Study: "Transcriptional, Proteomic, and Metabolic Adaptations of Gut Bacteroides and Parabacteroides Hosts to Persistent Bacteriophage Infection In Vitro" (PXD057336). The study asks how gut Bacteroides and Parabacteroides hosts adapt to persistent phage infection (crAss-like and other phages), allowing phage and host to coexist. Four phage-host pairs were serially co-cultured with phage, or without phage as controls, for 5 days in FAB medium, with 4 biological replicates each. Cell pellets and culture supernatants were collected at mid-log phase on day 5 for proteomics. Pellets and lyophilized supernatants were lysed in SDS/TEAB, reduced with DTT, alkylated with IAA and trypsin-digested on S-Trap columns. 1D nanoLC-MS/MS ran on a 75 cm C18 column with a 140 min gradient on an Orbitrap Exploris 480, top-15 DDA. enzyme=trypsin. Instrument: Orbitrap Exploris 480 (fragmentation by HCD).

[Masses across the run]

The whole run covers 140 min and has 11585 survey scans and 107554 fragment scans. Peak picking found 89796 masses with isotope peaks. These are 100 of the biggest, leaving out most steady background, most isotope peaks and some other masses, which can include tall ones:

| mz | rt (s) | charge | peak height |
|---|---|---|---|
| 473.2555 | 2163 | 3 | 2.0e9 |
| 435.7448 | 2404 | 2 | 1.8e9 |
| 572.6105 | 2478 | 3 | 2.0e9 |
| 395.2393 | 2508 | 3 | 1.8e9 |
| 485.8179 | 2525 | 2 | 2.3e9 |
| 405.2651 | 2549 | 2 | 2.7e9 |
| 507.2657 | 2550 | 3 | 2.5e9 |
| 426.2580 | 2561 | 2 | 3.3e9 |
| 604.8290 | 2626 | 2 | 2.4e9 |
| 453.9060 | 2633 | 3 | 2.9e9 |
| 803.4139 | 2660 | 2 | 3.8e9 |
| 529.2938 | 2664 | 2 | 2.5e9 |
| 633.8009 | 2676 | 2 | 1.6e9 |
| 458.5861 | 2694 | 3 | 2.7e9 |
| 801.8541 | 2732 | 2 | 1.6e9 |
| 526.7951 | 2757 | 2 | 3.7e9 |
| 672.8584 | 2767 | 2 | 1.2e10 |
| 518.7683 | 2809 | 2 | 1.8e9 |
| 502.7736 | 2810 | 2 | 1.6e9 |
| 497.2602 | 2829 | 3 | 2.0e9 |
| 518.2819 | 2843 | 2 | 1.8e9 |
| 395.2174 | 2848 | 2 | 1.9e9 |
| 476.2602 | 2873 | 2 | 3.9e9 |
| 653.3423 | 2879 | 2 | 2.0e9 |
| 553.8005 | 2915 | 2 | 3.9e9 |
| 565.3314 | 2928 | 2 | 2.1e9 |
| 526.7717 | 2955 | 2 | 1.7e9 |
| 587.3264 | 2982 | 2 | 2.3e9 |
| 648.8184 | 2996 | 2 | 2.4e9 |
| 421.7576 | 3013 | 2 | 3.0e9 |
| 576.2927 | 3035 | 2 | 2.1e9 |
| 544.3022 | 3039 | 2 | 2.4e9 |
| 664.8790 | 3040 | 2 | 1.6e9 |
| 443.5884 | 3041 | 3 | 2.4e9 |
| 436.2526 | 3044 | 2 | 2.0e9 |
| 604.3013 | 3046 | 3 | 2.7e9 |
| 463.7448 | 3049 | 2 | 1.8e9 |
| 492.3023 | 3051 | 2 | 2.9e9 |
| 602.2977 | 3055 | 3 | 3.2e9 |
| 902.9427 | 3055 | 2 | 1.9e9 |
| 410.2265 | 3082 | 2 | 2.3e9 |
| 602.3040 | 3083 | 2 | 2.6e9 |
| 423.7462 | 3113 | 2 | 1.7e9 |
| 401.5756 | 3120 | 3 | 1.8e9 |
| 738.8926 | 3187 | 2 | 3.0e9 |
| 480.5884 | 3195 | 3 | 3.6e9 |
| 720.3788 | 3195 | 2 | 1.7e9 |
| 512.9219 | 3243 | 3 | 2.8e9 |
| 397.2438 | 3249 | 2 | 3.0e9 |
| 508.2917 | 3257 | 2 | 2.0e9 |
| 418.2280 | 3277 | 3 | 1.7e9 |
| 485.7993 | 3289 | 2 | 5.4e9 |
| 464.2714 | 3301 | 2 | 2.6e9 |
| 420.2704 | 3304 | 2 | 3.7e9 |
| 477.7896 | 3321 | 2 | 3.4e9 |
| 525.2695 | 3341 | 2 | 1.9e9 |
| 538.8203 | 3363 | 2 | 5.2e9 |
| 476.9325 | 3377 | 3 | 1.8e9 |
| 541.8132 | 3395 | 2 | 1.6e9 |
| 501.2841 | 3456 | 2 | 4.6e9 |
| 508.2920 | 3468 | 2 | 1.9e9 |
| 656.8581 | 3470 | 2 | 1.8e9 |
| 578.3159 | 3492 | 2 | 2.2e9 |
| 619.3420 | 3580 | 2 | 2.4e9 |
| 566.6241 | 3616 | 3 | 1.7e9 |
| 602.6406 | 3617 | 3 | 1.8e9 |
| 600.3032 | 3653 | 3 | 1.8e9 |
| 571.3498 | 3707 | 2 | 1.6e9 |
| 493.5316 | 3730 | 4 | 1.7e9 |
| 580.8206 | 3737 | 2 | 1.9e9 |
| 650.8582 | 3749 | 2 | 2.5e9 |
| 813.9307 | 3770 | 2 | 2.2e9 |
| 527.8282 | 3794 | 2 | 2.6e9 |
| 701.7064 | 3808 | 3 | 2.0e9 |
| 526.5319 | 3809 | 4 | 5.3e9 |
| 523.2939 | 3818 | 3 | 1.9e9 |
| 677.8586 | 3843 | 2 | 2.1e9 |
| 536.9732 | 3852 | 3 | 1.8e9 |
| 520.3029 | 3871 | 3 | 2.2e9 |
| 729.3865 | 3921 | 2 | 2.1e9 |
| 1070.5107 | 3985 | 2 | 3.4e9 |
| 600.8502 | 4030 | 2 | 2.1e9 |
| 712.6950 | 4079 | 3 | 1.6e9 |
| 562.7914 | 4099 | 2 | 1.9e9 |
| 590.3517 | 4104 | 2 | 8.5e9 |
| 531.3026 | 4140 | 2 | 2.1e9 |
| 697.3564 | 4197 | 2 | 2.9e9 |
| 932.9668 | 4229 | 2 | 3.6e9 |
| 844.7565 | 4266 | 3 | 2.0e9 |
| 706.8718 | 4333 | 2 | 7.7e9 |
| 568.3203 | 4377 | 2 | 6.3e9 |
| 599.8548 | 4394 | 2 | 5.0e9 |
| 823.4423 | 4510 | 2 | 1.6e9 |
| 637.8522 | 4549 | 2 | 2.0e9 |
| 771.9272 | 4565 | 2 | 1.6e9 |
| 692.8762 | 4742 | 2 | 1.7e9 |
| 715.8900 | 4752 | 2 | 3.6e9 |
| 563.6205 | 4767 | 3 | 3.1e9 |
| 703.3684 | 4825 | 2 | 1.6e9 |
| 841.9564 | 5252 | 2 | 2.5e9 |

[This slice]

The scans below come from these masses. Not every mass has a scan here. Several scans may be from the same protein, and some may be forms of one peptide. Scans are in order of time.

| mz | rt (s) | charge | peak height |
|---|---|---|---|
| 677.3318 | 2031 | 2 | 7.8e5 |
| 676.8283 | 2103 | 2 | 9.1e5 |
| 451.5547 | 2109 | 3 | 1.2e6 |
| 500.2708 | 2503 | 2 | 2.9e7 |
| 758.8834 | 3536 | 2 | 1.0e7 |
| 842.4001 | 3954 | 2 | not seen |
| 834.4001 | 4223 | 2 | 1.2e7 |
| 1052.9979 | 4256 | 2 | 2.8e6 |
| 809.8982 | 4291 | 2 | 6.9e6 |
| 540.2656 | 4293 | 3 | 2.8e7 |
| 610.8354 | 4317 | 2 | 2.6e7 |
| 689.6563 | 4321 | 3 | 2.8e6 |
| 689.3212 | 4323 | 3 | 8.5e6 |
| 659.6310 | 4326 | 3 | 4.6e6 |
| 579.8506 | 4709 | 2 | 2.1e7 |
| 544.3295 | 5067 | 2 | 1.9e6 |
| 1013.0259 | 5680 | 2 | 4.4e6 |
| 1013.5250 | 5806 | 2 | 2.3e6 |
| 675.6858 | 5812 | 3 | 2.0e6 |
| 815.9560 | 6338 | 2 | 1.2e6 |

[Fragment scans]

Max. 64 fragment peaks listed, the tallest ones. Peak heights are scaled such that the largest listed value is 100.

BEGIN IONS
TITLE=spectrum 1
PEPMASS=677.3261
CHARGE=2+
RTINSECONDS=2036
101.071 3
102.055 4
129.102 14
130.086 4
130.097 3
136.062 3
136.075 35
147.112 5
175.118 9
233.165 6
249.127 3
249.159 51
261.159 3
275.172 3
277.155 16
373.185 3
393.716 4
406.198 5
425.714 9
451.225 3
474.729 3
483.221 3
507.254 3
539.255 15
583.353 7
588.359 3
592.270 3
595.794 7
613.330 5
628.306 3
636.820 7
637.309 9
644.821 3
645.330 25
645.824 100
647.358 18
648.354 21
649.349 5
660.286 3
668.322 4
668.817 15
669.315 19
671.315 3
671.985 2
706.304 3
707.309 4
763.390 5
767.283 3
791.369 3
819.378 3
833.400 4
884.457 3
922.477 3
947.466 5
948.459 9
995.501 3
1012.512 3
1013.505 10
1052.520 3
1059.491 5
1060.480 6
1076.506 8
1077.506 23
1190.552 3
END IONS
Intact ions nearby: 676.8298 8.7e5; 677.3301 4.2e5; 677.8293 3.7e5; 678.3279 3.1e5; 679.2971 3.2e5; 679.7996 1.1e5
Peptide: YIEN[+0.9840]ADPM[+15.9949]KQK
How sure: favoured
From: Peptide chain release factor 3 (prfC, A0A414L7X8, Bacteroides intestinalis), if the peptide is right
Matched peaks: 101.071 is immonium Q; 102.055 is immonium E; 129.102 is y1-H2O; 130.086 is y1-NH3; 136.075 is immonium Y; 147.112 is y1; 249.159 is a2; 275.172 is y2; 277.155 is b2; 373.185 is y6-NH3^2+; 406.198 is b3; 474.729 is y8^2+; 507.254 is y9-CH4SO^2+; 539.255 is y9^2+; 592.270 is b5; 595.794 is y10^2+; 645.330 is p-CH4SO^2+; 647.358 is y5; 668.322 is p-H2O^2+; 668.817 is p-NH3^2+; 669.315 is p-NH3^2+ iso1; 884.457 is y8-CH4SO; 948.459 is y8; 1059.491 is y9-H2O; 1060.480 is y9-NH3; 1077.506 is y9; 1190.552 is y10

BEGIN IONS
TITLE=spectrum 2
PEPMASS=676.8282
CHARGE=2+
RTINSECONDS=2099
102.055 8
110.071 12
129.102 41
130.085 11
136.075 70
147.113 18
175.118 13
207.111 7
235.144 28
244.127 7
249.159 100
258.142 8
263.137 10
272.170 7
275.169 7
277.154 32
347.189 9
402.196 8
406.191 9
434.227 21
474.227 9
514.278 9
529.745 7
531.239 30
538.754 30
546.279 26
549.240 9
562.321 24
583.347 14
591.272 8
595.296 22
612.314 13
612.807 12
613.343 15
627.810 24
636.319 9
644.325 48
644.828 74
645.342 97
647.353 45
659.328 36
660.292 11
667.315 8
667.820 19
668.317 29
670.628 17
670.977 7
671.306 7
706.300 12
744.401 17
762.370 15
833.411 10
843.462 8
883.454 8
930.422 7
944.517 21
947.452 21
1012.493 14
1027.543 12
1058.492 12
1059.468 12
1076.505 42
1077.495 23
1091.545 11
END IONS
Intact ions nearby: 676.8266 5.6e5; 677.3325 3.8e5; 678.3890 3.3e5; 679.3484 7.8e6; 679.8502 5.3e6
Peptide: YIENADPM[+15.9949]KQK
How sure: secure
From: Peptide chain release factor 3 (prfC, A0A414L7X8, Bacteroides intestinalis)
Matched peaks: 102.055 is immonium E; 129.102 is y1-H2O; 130.085 is y1-NH3; 136.075 is immonium Y; 147.113 is y1; 249.159 is a2; 258.142 is y2-NH3; 275.169 is y2; 277.154 is b2; 406.191 is b3; 474.227 is y8^2+; 529.745 is y9-H2O^2+; 531.239 is b9-NH3^2+; 538.754 is y9^2+; 591.272 is b5; 595.296 is y10^2+; 644.828 is p-CH4SO^2+; 647.353 is y5; 667.820 is p-H2O^2+; 668.317 is p-NH3^2+; 706.300 is b6; 762.370 is y6; 833.411 is y7; 883.454 is y8-CH4SO; 930.422 is y8-NH3; 947.452 is y8; 1012.493 is y9-CH4SO; 1058.492 is y9-H2O; 1059.468 is y9-NH3; 1076.505 is y9

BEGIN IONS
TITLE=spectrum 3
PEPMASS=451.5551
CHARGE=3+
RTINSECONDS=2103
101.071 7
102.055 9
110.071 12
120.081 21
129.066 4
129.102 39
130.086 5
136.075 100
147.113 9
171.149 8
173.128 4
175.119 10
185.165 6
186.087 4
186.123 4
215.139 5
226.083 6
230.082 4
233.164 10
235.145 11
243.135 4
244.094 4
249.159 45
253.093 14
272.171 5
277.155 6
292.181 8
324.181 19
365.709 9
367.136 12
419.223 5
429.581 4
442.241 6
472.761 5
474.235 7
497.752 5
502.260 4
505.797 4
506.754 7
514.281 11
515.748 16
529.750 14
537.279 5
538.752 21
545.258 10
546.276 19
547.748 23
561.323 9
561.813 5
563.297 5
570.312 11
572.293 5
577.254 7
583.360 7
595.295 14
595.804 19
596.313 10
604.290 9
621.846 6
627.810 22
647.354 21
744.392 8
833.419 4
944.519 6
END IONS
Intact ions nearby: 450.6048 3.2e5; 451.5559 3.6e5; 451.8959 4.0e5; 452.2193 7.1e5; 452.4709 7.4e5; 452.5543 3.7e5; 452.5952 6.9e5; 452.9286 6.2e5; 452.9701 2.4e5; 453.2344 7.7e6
The same neutral mass as scan 2, in a different charge state and at about the same time. Recurring here: that scan's b2, y1, y5, y7, y8^2+, y9^2+ and y10^2+.
Peptide: YIENADPM[+15.9949]KQK
How sure: secure
From: Peptide chain release factor 3 (prfC, A0A414L7X8, Bacteroides intestinalis)
Matched peaks: 101.071 is immonium Q; 102.055 is immonium E; 129.102 is y1-H2O; 130.086 is y1-NH3; 136.075 is immonium Y; 147.113 is y1; 249.159 is a2; 277.155 is b2; 292.181 is y5-CH4SO^2+; 324.181 is y5^2+; 474.235 is y8^2+; 506.754 is y9-CH4SO^2+; 529.750 is y9-H2O^2+; 538.752 is y9^2+; 563.297 is y10-CH4SO^2+; 583.360 is y5-CH4SO; 595.295 is y10^2+; 647.354 is y5; 833.419 is y7

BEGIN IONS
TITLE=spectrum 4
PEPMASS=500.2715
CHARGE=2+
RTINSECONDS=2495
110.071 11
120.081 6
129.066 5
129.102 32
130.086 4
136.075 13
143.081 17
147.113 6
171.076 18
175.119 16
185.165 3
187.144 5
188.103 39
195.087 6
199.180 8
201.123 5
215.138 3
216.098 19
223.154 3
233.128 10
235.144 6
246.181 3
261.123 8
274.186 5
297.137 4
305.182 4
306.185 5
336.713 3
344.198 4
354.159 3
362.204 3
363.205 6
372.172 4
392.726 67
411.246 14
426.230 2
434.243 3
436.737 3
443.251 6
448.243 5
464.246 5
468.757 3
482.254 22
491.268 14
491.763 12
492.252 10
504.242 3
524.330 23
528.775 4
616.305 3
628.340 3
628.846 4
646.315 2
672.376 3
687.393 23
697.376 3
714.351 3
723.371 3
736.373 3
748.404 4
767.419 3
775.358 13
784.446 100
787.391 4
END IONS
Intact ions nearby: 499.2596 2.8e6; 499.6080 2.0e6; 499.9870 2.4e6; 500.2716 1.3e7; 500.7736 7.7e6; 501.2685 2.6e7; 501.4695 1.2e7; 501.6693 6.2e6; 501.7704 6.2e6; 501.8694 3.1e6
Peptide: NTPYLHVR
How sure: secure
From: a variant or close relative of Peptide chain release factor 3 (prfC, A0A414L7X8, Bacteroides intestinalis)
Matched peaks: 110.071 is immonium H; 136.075 is immonium Y; 175.119 is y1; 188.103 is a2; 216.098 is b2; 233.128 is internal PY-CO; 261.123 is internal PY; 274.186 is y2; 344.198 is y5^2+; 392.726 is y6^2+; 411.246 is y3; 434.243 is y7-H2O^2+; 443.251 is y7^2+; 491.268 is p-H2O^2+; 491.763 is p-NH3^2+; 524.330 is y4; 687.393 is y5; 767.419 is y6-NH3; 784.446 is y6

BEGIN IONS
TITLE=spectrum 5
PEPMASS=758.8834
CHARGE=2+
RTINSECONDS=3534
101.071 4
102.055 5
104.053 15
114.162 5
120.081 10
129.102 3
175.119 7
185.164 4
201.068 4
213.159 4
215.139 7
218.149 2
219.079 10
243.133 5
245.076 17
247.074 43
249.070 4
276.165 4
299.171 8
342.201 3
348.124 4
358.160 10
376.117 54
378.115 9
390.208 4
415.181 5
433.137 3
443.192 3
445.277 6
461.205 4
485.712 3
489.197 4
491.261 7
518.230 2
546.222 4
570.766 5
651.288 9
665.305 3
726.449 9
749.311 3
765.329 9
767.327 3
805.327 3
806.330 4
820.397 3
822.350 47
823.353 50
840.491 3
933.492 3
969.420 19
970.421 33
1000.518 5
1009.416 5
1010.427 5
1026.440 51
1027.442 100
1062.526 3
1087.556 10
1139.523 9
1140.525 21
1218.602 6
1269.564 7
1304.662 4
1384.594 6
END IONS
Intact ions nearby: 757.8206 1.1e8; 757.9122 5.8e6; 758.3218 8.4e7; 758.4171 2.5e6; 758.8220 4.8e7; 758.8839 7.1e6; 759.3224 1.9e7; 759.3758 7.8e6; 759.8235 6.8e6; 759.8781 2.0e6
Peptide: IGQMSC[+57.0215]NPAIGGIAK
How sure: probable
From: tRNA uridine 5-carboxymethylaminomethyl modification enzyme MnmG (mnmG, A0A6N2WX39, Bacteroides intestinalis)
Matched peaks: 101.071 is immonium Q; 104.053 is immonium M; 129.102 is y1-H2O; 218.149 is y2; 299.171 is b3; 445.277 is y5; 726.449 is y8; 840.491 is y9; 1000.518 is y10; 1087.556 is y11; 1218.602 is y12
Likely interfering peptide: MDELGFGNC[+57.0215]TNTR/2 at m/z 757.82, with 175.119 is y1; 247.074 is b2; 276.165 is y2; 376.117 is b3; 390.208 is y3; 489.197 is b4; 546.222 is b5; 651.288 is y5; 765.329 is y6; 822.350 is y7; 969.420 is y8; 1026.440 is y9; 1139.523 is y10

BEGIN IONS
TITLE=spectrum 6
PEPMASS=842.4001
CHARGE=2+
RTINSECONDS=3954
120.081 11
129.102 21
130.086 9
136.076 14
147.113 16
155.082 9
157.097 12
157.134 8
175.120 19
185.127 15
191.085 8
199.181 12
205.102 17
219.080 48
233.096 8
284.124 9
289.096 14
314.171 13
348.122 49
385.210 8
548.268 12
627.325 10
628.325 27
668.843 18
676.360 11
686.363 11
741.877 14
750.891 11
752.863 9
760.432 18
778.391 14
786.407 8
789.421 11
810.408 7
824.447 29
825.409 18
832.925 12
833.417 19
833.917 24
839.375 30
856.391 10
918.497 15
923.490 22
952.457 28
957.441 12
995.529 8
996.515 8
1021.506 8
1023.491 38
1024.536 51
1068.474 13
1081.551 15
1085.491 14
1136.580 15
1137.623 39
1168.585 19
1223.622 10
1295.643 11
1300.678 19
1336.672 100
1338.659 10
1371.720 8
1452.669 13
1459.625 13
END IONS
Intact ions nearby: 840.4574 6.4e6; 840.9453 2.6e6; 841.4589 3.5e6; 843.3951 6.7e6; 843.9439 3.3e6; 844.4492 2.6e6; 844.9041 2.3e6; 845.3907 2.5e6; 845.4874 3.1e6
Peptide: M[+15.9949]AEPASYELTESIAR
How sure: secure
From: tRNA uridine 5-carboxymethylaminomethyl modification enzyme MnmG (mnmG, A0A6N2WX39, Bacteroides intestinalis)
Matched peaks: 136.076 is immonium Y; 155.082 is b2-CH4SO; 175.120 is y1; 191.085 is a2; 219.080 is b2; 284.124 is b3-CH4SO; 348.122 is b3; 668.843 is y12^2+; 676.360 is y6; 918.497 is y8; 1081.551 is y9; 1168.585 is y10; 1336.672 is y12
Likely interfering peptide: IAEAYLTYAEASVRK/2 at m/z 842.95, with 147.113 is y1; 185.127 is b2; 314.171 is b3; 385.210 is b4; 548.268 is b5; 760.432 is y7; 923.490 is y8; 1024.536 is y9; 1137.623 is y10; 1371.720 is y12

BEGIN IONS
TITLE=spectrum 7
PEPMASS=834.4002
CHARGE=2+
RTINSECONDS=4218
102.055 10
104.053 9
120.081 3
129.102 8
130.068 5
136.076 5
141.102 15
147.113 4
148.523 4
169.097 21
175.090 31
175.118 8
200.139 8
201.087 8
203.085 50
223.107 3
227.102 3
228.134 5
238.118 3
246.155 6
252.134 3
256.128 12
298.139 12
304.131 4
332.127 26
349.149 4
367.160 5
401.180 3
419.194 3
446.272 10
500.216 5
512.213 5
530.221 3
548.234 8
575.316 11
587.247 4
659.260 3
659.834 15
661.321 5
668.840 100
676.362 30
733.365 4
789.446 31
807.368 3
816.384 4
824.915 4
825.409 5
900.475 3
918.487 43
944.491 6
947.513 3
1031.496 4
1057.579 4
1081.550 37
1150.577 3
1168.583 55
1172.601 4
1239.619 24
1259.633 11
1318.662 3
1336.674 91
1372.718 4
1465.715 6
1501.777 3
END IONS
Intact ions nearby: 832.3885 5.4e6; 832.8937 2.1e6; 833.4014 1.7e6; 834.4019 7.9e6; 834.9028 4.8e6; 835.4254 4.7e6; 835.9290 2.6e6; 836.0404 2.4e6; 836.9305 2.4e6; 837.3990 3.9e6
Compared with scan 6, this peptide measures about 16.00 Da lighter. The peaks in common include scan 6's y1, y6, y8, y9, y10, y12 and y12^2+. Moved by the same mass: that scan's b2 to 203.085, b3 to 332.127.
Peptide: MAEPASYELTESIAR
How sure: secure
From: tRNA uridine 5-carboxymethylaminomethyl modification enzyme MnmG (mnmG, A0A6N2WX39, Bacteroides intestinalis)
Matched peaks: 102.055 is immonium E; 104.053 is immonium M; 136.076 is immonium Y; 141.102 is internal PA-CO; 169.097 is internal PA; 175.090 is a2; 175.118 is y1; 201.087 is internal AE; 203.085 is b2; 227.102 is internal EP; 238.118 is internal PAS-H2O; 246.155 is y2; 256.128 is internal PAS; 298.139 is internal AEP; 304.131 is a3; 332.127 is b3; 419.194 is internal PASY; 446.272 is y4; 500.216 is b5; 548.234 is internal PASYE; 575.316 is y5; 587.247 is b6; 659.834 is y12-H2O^2+; 661.321 is internal PASYEL; 668.840 is y12^2+; 676.362 is y6; 733.365 is y13^2+; 789.446 is y7; 900.475 is y8-H2O; 918.487 is y8; 1081.550 is y9; 1150.577 is y10-H2O; 1168.583 is y10; 1239.619 is y11; 1318.662 is y12-H2O; 1336.674 is y12; 1465.715 is y13

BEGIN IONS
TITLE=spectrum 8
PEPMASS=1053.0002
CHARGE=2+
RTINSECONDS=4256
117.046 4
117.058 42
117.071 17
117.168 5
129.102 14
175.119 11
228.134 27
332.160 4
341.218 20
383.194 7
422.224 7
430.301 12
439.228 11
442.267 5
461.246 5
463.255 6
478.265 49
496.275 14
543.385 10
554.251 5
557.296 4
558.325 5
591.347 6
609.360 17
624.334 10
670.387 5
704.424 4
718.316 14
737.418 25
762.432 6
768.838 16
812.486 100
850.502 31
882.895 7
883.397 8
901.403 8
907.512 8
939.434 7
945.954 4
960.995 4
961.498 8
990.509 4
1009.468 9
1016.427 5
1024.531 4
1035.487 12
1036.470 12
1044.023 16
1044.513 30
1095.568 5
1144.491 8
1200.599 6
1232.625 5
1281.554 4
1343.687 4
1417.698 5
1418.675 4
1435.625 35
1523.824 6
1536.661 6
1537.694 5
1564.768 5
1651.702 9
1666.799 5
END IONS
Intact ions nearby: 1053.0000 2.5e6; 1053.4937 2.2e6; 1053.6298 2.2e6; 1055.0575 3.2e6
Peptide: INILDTPGHQDFAEDTYR
How sure: secure
From: Peptide chain release factor 3 (prfC, A0A414L7X8, Bacteroides intestinalis)
Matched peaks: 175.119 is y1; 228.134 is b2; 341.218 is b3; 439.228 is y3; 554.251 is y4; 670.387 is b6; 718.316 is y12^2+; 768.838 is y13^2+; 882.895 is y15^2+; 883.397 is y7-H2O; 901.403 is y7; 939.434 is y16^2+; 961.498 is b9; 1016.427 is y8; 1144.491 is y9; 1281.554 is y10; 1435.625 is y12; 1536.661 is y13; 1651.702 is y14

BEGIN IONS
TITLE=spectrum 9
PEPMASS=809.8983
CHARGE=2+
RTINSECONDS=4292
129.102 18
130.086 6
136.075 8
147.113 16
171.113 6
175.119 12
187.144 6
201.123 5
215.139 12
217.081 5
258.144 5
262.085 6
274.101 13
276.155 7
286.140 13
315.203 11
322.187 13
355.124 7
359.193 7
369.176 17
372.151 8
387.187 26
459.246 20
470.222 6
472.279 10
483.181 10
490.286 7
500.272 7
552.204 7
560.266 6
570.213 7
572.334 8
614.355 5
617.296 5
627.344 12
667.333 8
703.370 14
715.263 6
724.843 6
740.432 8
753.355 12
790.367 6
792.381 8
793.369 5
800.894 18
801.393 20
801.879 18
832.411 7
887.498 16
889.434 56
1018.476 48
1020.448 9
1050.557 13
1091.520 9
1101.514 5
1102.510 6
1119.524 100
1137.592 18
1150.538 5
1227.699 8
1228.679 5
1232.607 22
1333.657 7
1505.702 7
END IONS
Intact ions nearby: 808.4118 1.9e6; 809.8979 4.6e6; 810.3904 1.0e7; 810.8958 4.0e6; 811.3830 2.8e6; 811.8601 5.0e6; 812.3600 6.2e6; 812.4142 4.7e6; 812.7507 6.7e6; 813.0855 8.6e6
Peptide: IGDTLTEGEMLHFR
How sure: secure
From: Peptide chain release factor 3 (prfC, A0A414L7X8, Bacteroides intestinalis)
Matched peaks: 171.113 is b2; 175.119 is y1; 187.144 is internal TL-CO; 215.139 is internal TL; 217.081 is internal DT; 258.144 is a3; 274.101 is internal GDT; 286.140 is b3; 322.187 is y2; 359.193 is a4; 369.176 is b4-H2O; 387.187 is b4; 459.246 is y3; 472.279 is a5; 500.272 is b5; 560.266 is y9^2+; 572.334 is y4; 667.333 is y11^2+; 703.370 is y5; 724.843 is y12^2+; 753.355 is y13^2+; 800.894 is p-H2O^2+; 801.393 is p-H2O^2+ iso1; 832.411 is y6; 889.434 is y7; 1018.476 is y8; 1101.514 is y9-H2O; 1102.510 is y9-H2O iso1; 1119.524 is y9; 1232.607 is y10; 1333.657 is y11; 1505.702 is y13

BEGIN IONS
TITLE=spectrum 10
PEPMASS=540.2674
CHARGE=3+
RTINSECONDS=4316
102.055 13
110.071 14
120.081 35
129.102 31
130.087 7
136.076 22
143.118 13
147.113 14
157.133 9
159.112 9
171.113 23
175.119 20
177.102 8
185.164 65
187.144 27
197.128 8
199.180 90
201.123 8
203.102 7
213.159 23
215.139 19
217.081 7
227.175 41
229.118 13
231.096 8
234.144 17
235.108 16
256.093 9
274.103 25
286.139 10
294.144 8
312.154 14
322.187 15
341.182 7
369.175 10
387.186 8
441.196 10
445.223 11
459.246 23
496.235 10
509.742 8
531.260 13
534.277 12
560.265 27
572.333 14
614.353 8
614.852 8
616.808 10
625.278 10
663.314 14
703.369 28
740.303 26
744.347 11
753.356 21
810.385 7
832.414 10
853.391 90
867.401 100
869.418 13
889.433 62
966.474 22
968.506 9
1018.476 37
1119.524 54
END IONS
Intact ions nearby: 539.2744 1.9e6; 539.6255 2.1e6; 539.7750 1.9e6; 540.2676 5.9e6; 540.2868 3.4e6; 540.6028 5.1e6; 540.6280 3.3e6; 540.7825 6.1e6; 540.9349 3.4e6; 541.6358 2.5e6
Same neutral mass as scan 9, at another charge and at about the same time. Recurring here: scan 9's y4, y5, y6, y7, y8, y9, y9^2+ and y13^2+.
Peptide: IGDTLTEGEMLHFR
How sure: secure
From: Peptide chain release factor 3 (prfC, A0A414L7X8, Bacteroides intestinalis)
Matched peaks: 102.055 is immonium E; 110.071 is immonium H; 120.081 is immonium F; 143.118 is a2; 171.113 is b2; 175.119 is y1; 256.093 is internal GDT-H2O; 274.103 is internal GDT; 286.139 is b3; 322.187 is y2; 369.175 is b4-H2O; 387.186 is b4; 445.223 is y7^2+; 459.246 is y3; 509.742 is y8^2+; 560.265 is y9^2+; 572.333 is y4; 616.808 is y10^2+; 703.369 is y5; 744.347 is y13-H2O^2+; 753.356 is y13^2+; 832.414 is y6; 889.433 is y7; 1018.476 is y8; 1119.524 is y9

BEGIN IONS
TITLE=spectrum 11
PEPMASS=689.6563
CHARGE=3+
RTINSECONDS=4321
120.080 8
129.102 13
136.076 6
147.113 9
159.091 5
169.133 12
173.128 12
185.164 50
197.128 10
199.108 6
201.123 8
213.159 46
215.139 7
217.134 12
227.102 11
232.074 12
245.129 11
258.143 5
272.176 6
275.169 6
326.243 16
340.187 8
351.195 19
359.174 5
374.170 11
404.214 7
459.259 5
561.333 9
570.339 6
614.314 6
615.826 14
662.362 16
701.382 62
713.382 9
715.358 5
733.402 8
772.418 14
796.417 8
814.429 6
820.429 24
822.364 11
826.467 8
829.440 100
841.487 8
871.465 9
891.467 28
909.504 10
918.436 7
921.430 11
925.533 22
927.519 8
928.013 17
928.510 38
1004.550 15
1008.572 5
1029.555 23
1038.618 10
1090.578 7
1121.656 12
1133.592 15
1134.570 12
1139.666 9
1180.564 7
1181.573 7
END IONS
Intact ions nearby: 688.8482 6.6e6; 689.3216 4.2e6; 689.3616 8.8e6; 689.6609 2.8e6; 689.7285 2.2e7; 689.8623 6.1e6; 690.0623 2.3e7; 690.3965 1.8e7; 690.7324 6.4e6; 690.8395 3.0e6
Peptide: AC[+57.0215]WIESDNPEELEAFKK at M+1
How sure: outside chance
From: Peptide chain release factor 3 (prfC, A0A414L7X8, Bacteroides intestinalis), if the peptide is right
Matched peaks: 120.080 is immonium F; 129.102 is y1-H2O; 147.113 is y1; 159.091 is immonium W; 232.074 is b2; 1090.578 is y9

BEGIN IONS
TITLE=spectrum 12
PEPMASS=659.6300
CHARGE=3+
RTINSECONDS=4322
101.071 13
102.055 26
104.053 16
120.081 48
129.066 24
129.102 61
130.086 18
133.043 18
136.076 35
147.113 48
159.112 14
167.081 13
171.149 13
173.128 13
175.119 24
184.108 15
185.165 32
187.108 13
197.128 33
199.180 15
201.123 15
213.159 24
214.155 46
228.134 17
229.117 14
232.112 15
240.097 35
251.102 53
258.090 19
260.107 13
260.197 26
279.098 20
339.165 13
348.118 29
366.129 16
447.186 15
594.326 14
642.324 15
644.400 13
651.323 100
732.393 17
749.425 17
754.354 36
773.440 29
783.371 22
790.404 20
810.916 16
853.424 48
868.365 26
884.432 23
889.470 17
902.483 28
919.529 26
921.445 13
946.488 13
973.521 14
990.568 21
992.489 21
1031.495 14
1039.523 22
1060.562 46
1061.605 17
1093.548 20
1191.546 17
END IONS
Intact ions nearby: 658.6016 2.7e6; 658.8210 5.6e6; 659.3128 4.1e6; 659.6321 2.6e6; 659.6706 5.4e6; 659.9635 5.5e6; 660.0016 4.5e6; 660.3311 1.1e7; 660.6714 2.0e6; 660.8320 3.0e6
Peptide: QLPC[+57.0215]WTC[+57.0215]FTNEEVHR
How sure: probable
From: tRNA uridine 5-carboxymethylaminomethyl modification enzyme MnmG (mnmG, A0A6N2WX39, Bacteroides intestinalis)
Matched peaks: 101.071 is a1; 102.055 is immonium E; 120.081 is immonium F; 133.043 is immonium C(cam); 175.119 is y1; 214.155 is a2; 651.323 is y5-H2O; 783.371 is y6; 868.365 is y13^2+; 884.432 is y7; 1031.495 is y8
Likely interfering peptide: EQVEEEATAAGIVDM[+15.9949]IKK/3 at m/z 659.67, with 147.113 is y1; 749.425 is y6; 919.529 is y8; 990.568 is y9; 1061.605 is y10

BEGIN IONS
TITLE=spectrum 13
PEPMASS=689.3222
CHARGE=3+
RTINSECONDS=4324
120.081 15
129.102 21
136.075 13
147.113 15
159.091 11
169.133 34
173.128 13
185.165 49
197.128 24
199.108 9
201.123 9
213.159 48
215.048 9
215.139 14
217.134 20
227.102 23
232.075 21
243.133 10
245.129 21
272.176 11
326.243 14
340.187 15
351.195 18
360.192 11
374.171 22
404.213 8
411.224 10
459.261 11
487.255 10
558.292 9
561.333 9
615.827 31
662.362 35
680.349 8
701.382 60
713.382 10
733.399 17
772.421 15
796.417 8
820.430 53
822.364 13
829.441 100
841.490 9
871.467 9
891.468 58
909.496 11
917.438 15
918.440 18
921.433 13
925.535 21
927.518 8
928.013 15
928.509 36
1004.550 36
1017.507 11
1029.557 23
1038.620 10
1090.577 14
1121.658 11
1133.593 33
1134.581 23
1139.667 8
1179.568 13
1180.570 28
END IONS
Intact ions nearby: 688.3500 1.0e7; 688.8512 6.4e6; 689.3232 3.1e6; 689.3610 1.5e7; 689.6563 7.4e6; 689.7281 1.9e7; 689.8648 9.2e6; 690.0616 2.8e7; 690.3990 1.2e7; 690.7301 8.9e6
Peptide: AC[+57.0215]WIESDNPEELEAFKK
How sure: uncertain
From: Peptide chain release factor 3 (prfC, A0A414L7X8, Bacteroides intestinalis), if the peptide is right
Matched peaks: 120.081 is immonium F; 129.102 is y1-H2O; 147.113 is y1; 159.091 is immonium W; 232.075 is b2; 1090.577 is y9
Likely interfering peptide: VLLVDKEGAITVGAPTVEGAK/3 at m/z 689.73, with 213.159 is b2; 326.243 is b3; 404.213 is y4; 701.382 is y7; 772.421 is y8; 829.441 is y9; 925.535 is b9; 928.509 is y10; 1029.557 is y11; 1038.620 is b10; 1139.667 is b11

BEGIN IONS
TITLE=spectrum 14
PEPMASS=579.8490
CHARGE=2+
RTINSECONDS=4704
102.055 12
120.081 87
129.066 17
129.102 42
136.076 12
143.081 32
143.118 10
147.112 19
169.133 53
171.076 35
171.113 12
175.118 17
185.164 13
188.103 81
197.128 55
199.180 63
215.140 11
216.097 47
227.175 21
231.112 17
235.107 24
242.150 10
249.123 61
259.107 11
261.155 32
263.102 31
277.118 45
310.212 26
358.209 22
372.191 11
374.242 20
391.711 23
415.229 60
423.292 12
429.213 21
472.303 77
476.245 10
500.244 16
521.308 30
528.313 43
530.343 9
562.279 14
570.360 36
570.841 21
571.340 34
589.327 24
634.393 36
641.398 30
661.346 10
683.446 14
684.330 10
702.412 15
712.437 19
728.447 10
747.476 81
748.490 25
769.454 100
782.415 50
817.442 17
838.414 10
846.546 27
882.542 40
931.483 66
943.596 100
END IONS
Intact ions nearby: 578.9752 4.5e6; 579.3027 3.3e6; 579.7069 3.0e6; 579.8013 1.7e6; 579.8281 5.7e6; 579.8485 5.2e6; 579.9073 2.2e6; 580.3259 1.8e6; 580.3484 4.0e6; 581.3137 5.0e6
Peptide: NTPVIIFINK
How sure: secure
From: Peptide chain release factor 3 (prfC, A0A414L7X8, Bacteroides intestinalis)
Matched peaks: 120.081 is immonium F; 129.102 is y1-H2O; 147.112 is y1; 188.103 is a2; 216.097 is b2; 261.155 is y2; 310.212 is internal PVI; 374.242 is y3; 472.303 is y8^2+; 521.308 is y4; 570.841 is p-H2O^2+; 571.340 is p-NH3^2+; 634.393 is y5; 683.446 is internal PVIIFI; 747.476 is y6; 846.546 is y7; 943.596 is y8
Likely interfering peptide: EFIGAIIGPGGK/2 at m/z 579.83, with 277.118 is b2; 358.209 is y4; 415.229 is y5; 528.313 is y6; 641.398 is y7; 712.437 is y8; 769.454 is y9; 882.542 is y10

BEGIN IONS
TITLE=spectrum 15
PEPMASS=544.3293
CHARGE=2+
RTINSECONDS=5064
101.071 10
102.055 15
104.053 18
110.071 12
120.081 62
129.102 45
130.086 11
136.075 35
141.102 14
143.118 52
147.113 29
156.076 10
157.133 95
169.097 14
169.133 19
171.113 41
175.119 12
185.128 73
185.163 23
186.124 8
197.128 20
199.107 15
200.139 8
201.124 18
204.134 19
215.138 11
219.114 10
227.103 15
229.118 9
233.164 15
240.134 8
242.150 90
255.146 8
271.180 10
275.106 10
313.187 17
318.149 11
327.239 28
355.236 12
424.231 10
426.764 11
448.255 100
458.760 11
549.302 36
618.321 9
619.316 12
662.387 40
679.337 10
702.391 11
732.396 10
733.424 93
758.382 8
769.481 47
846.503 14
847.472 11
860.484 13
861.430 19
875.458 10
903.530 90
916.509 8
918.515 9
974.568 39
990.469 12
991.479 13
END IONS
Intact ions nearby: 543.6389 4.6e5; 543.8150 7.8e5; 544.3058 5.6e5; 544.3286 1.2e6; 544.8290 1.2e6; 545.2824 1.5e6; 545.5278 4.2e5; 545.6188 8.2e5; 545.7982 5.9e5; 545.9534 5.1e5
Peptide: LAGLALTPFGK
How sure: secure
From: YccF domain-containing protein (DWX27_04240, A0A3E4KZD7, Bacteroides intestinalis)
Matched peaks: 120.081 is immonium F; 129.102 is y1-H2O; 130.086 is y1-NH3; 143.118 is internal GL-CO; 147.113 is y1; 157.133 is a2; 171.113 is internal GL; 185.128 is b2; 186.124 is y2-H2O; 197.128 is internal LT-H2O; 199.107 is internal TP; 204.134 is y2; 215.138 is internal LT; 242.150 is b3; 313.187 is internal AGLA; 327.239 is a4; 355.236 is b4; 448.255 is y4; 549.302 is y5; 662.387 is y6; 733.424 is y7; 846.503 is y8; 903.530 is y9; 974.568 is y10

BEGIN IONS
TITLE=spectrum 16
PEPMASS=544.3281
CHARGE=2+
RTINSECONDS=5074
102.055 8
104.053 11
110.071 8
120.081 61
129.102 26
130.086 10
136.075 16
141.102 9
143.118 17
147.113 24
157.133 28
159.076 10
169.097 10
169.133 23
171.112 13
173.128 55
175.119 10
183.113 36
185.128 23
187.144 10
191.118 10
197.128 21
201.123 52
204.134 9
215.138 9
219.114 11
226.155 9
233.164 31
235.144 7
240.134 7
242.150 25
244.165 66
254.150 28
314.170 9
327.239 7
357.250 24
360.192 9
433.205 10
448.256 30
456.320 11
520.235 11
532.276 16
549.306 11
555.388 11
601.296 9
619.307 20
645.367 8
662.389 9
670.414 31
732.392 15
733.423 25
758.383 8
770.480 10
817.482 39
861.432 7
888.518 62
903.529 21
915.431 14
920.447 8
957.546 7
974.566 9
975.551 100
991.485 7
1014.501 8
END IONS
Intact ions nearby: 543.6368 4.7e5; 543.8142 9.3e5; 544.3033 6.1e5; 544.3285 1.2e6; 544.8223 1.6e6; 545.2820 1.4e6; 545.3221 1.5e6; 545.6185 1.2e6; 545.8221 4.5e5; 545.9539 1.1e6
Same precursor as scan 15 and at about the same time. Shared peaks include that scan's y1, y2, y4, y5, y6, y7, y9 and y10.
Peptide: LAGLALTPFGK
How sure: secure
From: YccF domain-containing protein (DWX27_04240, A0A3E4KZD7, Bacteroides intestinalis)
Matched peaks: 120.081 is immonium F; 129.102 is y1-H2O; 130.086 is y1-NH3; 147.113 is y1; 157.133 is a2; 185.128 is b2; 204.134 is y2; 242.150 is b3; 448.256 is y4; 532.276 is y5-NH3; 549.306 is y5; 662.389 is y6; 733.423 is y7; 903.529 is y9; 957.546 is y10-NH3; 974.566 is y10
Likely interfering peptide: ISAFDVVLPK/2 at m/z 544.82, with 201.123 is b2; 244.165 is y2; 357.250 is y3; 456.320 is y4; 555.388 is y5; 670.414 is y6; 732.392 is b7; 817.482 is y7; 888.518 is y8; 975.551 is y9

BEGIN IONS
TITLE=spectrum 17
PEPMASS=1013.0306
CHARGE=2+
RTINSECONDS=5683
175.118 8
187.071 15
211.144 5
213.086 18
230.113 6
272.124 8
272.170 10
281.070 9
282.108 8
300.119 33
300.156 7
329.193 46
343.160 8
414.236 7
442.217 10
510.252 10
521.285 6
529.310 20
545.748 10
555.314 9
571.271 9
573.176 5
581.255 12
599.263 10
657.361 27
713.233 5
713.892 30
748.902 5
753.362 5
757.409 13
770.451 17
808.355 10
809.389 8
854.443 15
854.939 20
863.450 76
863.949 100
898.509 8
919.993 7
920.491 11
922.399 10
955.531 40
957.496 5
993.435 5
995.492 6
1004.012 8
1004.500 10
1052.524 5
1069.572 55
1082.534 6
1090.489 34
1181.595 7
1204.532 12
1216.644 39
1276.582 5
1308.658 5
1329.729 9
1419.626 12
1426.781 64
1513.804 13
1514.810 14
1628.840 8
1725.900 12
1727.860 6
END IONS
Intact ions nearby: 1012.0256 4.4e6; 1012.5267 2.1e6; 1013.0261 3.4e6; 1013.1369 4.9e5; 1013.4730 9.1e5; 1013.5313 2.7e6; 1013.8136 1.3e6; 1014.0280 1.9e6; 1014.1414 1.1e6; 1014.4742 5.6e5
Peptide: EGLPDSPLFNGQIQSIGPR
How sure: probable
From: tRNA uridine 5-carboxymethylaminomethyl modification enzyme MnmG (mnmG, A0A6N2WX39, Bacteroides intestinalis)
Matched peaks: 175.118 is y1; 187.071 is b2; 211.144 is internal LP; 213.086 is internal PD; 272.170 is y2; 282.108 is internal PDS-H2O; 300.119 is internal PDS; 300.156 is b3; 329.193 is y3; 510.252 is internal PDSPL; 529.310 is y5; 571.271 is a6; 581.255 is b6-H2O; 599.263 is b6; 657.361 is y6; 713.892 is y13^2+; 748.902 is y14-NH3^2+; 757.409 is y14^2+; 770.451 is y7; 854.443 is y16-H2O^2+; 854.939 is y16-NH3^2+; 863.450 is y16^2+; 863.949 is y16^2+ iso1; 898.509 is y8; 919.993 is y17^2+; 920.491 is y17^2+ iso1; 955.531 is y9; 1004.012 is p-H2O^2+; 1004.500 is p-NH3^2+; 1069.572 is y10; 1216.644 is y11; 1329.729 is y12; 1426.781 is y13; 1513.804 is y14; 1514.810 is y14 iso1; 1628.840 is y15; 1725.900 is y16
Likely interfering peptide: VADGVISTSEM[+15.9949]IGQTLGSANPANGDDAFQR/3 at m/z 1013.14, with 343.160 is b4; 521.285 is y4; 555.314 is b6; 808.355 is y7; 922.399 is y8; 993.435 is y9; 1090.489 is y10; 1204.532 is y11; 1419.626 is y14

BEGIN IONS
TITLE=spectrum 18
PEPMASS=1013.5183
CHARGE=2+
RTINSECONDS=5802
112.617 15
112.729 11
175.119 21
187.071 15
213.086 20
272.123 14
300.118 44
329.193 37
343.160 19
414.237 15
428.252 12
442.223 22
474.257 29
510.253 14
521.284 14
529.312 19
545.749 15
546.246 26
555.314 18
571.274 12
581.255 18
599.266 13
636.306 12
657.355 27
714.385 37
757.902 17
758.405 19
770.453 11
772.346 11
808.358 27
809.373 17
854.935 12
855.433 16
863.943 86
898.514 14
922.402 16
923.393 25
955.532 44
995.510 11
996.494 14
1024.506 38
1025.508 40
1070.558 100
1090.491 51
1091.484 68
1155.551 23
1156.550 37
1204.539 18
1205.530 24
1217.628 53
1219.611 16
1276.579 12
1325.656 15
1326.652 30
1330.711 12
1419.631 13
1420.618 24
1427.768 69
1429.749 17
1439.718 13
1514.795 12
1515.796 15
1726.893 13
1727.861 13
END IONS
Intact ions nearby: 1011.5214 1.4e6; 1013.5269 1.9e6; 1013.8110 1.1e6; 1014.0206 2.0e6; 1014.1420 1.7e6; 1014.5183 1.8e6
Against scan 17, the neutral mass is about 0.98 Da heavier. The peaks in common include scan 17's b2, b6, y1, y3, y5, y7, y8 and y9. Moved by the same mass, divided by the ion's charge: that scan's y10 to 1070.558, y11 to 1217.628, y12 to 1330.711, y13 to 1427.768, y13^2+ to 714.385.
Peptide: EGLPDSPLFN[+0.9840]GQIQSIGPR
How sure: secure
From: tRNA uridine 5-carboxymethylaminomethyl modification enzyme MnmG (mnmG, A0A6N2WX39, Bacteroides intestinalis)
Matched peaks: 175.119 is y1; 187.071 is b2; 213.086 is internal PD; 300.118 is internal PDS; 329.193 is y3; 510.253 is internal PDSPL; 529.312 is y5; 571.274 is a6; 581.255 is b6-H2O; 599.266 is b6; 714.385 is y13^2+; 757.902 is y14^2+; 758.405 is y14^2+ iso1; 770.453 is y7; 854.935 is y16-H2O^2+; 855.433 is y16-NH3^2+; 863.943 is y16^2+; 898.514 is y8; 955.532 is y9; 1070.558 is y10; 1217.628 is y11; 1330.711 is y12; 1427.768 is y13; 1514.795 is y14; 1515.796 is y14 iso1

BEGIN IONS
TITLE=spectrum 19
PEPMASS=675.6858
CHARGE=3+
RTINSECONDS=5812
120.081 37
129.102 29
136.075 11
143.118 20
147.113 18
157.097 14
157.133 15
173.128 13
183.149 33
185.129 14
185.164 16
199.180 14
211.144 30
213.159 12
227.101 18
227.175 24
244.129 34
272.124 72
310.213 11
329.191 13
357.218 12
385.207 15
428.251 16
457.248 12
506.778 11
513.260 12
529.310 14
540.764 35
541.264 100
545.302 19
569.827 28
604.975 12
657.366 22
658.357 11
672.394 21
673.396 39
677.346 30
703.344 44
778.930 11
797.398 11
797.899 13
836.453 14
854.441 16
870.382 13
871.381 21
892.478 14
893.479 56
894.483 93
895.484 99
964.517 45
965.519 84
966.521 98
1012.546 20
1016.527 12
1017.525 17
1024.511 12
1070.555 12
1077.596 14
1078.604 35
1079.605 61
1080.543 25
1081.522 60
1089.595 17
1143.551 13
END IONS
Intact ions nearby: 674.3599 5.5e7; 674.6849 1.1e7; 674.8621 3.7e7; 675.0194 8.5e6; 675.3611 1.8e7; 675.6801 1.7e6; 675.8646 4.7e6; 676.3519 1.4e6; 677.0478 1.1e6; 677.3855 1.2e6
Same neutral mass as scan 17, at another charge, but 2 min later. Recurring here: scan 17's y3, y5 and y6.
Peptide: EGLPDSPLFNGQIQSIGPR
How sure: uncertain
From: tRNA uridine 5-carboxymethylaminomethyl modification enzyme MnmG (mnmG, A0A6N2WX39, Bacteroides intestinalis), if the peptide is right
Matched peaks: 120.081 is immonium F; 329.191 is y3; 529.310 is y5; 657.366 is y6; 854.441 is y16-H2O^2+

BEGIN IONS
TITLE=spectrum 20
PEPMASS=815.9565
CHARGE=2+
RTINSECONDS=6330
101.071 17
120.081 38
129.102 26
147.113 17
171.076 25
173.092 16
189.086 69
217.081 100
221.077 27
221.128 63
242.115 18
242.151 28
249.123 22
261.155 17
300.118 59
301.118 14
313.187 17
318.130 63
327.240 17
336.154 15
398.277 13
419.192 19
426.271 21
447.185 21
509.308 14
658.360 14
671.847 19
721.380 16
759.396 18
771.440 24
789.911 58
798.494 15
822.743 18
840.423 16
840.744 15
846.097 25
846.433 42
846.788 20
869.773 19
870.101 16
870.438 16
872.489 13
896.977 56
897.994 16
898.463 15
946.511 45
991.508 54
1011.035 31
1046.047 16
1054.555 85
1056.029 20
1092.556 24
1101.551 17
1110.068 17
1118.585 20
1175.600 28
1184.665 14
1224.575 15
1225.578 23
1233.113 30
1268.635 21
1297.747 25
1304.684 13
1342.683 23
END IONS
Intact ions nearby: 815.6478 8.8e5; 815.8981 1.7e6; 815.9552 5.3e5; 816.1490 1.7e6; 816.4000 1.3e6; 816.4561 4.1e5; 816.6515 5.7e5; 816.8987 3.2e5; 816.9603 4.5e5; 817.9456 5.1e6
Relative to scan 15, this peptide measures about 543.25 Da heavier. Shared peaks include scan 15's b3. Moved by the same mass: scan 15's y4 to 991.508 (y9 here), y5 to 1092.556 (y10 here).
Peptide: LAGLALTPFGKDIISD
How sure: probable
From: YccF domain-containing protein (DWX27_04240, A0A3E4KZD7, Bacteroides intestinalis)
Matched peaks: 120.081 is immonium F; 221.077 is y2; 242.151 is b3; 398.277 is a5; 426.271 is b5; 991.508 is y9; 1092.556 is y10; 1184.665 is b12; 1297.747 is b13

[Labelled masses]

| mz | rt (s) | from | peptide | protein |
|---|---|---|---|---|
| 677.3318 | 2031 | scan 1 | YIEN[+0.9840]ADPM[+15.9949]KQK (uncertain) | prfC, if the peptide is right |
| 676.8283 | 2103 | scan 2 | YIENADPM[+15.9949]KQK | prfC |
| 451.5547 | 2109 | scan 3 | YIENADPM[+15.9949]KQK | prfC |
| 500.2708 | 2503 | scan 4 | NTPYLHVR | a variant or close relative of prfC |
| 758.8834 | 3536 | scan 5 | IGQMSC[+57.0215]NPAIGGIAK | mnmG |
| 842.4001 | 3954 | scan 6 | M[+15.9949]AEPASYELTESIAR | mnmG |
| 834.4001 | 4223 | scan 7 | MAEPASYELTESIAR | mnmG |
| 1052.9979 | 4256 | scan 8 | INILDTPGHQDFAEDTYR | prfC |
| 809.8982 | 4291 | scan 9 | IGDTLTEGEMLHFR | prfC |
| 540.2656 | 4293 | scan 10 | IGDTLTEGEMLHFR | prfC |
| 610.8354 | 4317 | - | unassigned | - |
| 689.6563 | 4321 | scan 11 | AC[+57.0215]WIESDNPEELEAFKK at M+1 (only a guess) | prfC, if the peptide is right |
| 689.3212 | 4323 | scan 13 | AC[+57.0215]WIESDNPEELEAFKK (uncertain) | prfC, if the peptide is right |
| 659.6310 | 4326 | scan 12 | QLPC[+57.0215]WTC[+57.0215]FTNEEVHR | mnmG |
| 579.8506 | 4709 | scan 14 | NTPVIIFINK | prfC |
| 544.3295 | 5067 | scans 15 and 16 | LAGLALTPFGK | YccF domain-containing protein (A0A3E4KZD7) |
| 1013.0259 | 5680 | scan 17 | EGLPDSPLFNGQIQSIGPR | mnmG |
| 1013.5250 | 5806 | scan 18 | EGLPDSPLFN[+0.9840]GQIQSIGPR | mnmG |
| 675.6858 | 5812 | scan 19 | EGLPDSPLFNGQIQSIGPR (uncertain) | mnmG, if the peptide is right |
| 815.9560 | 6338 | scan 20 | LAGLALTPFGKDIISD | YccF domain-containing protein (A0A3E4KZD7) |

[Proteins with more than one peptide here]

- Scans 2, 3, 4, 8, 9, 10 and 14: 5 peptides of Peptide chain release factor 3 (prfC, A0A414L7X8, Bacteroides intestinalis) or of its close relatives. Scans 1, 11 and 13 may belong here too.
- Scans 5, 6, 7, 12, 17 and 18: 4 peptides of tRNA uridine 5-carboxymethylaminomethyl modification enzyme MnmG (mnmG, A0A6N2WX39, Bacteroides intestinalis). These scans cover residues 40-54, 173-187, 237-251 and 255-273 of its 624 residues. Scan 19 may belong here too.
- Scans 15, 16 and 20: 2 peptides of YccF domain-containing protein (DWX27_04240, A0A3E4KZD7, Bacteroides intestinalis). These scans cover residues 109-124 of its 124 residues.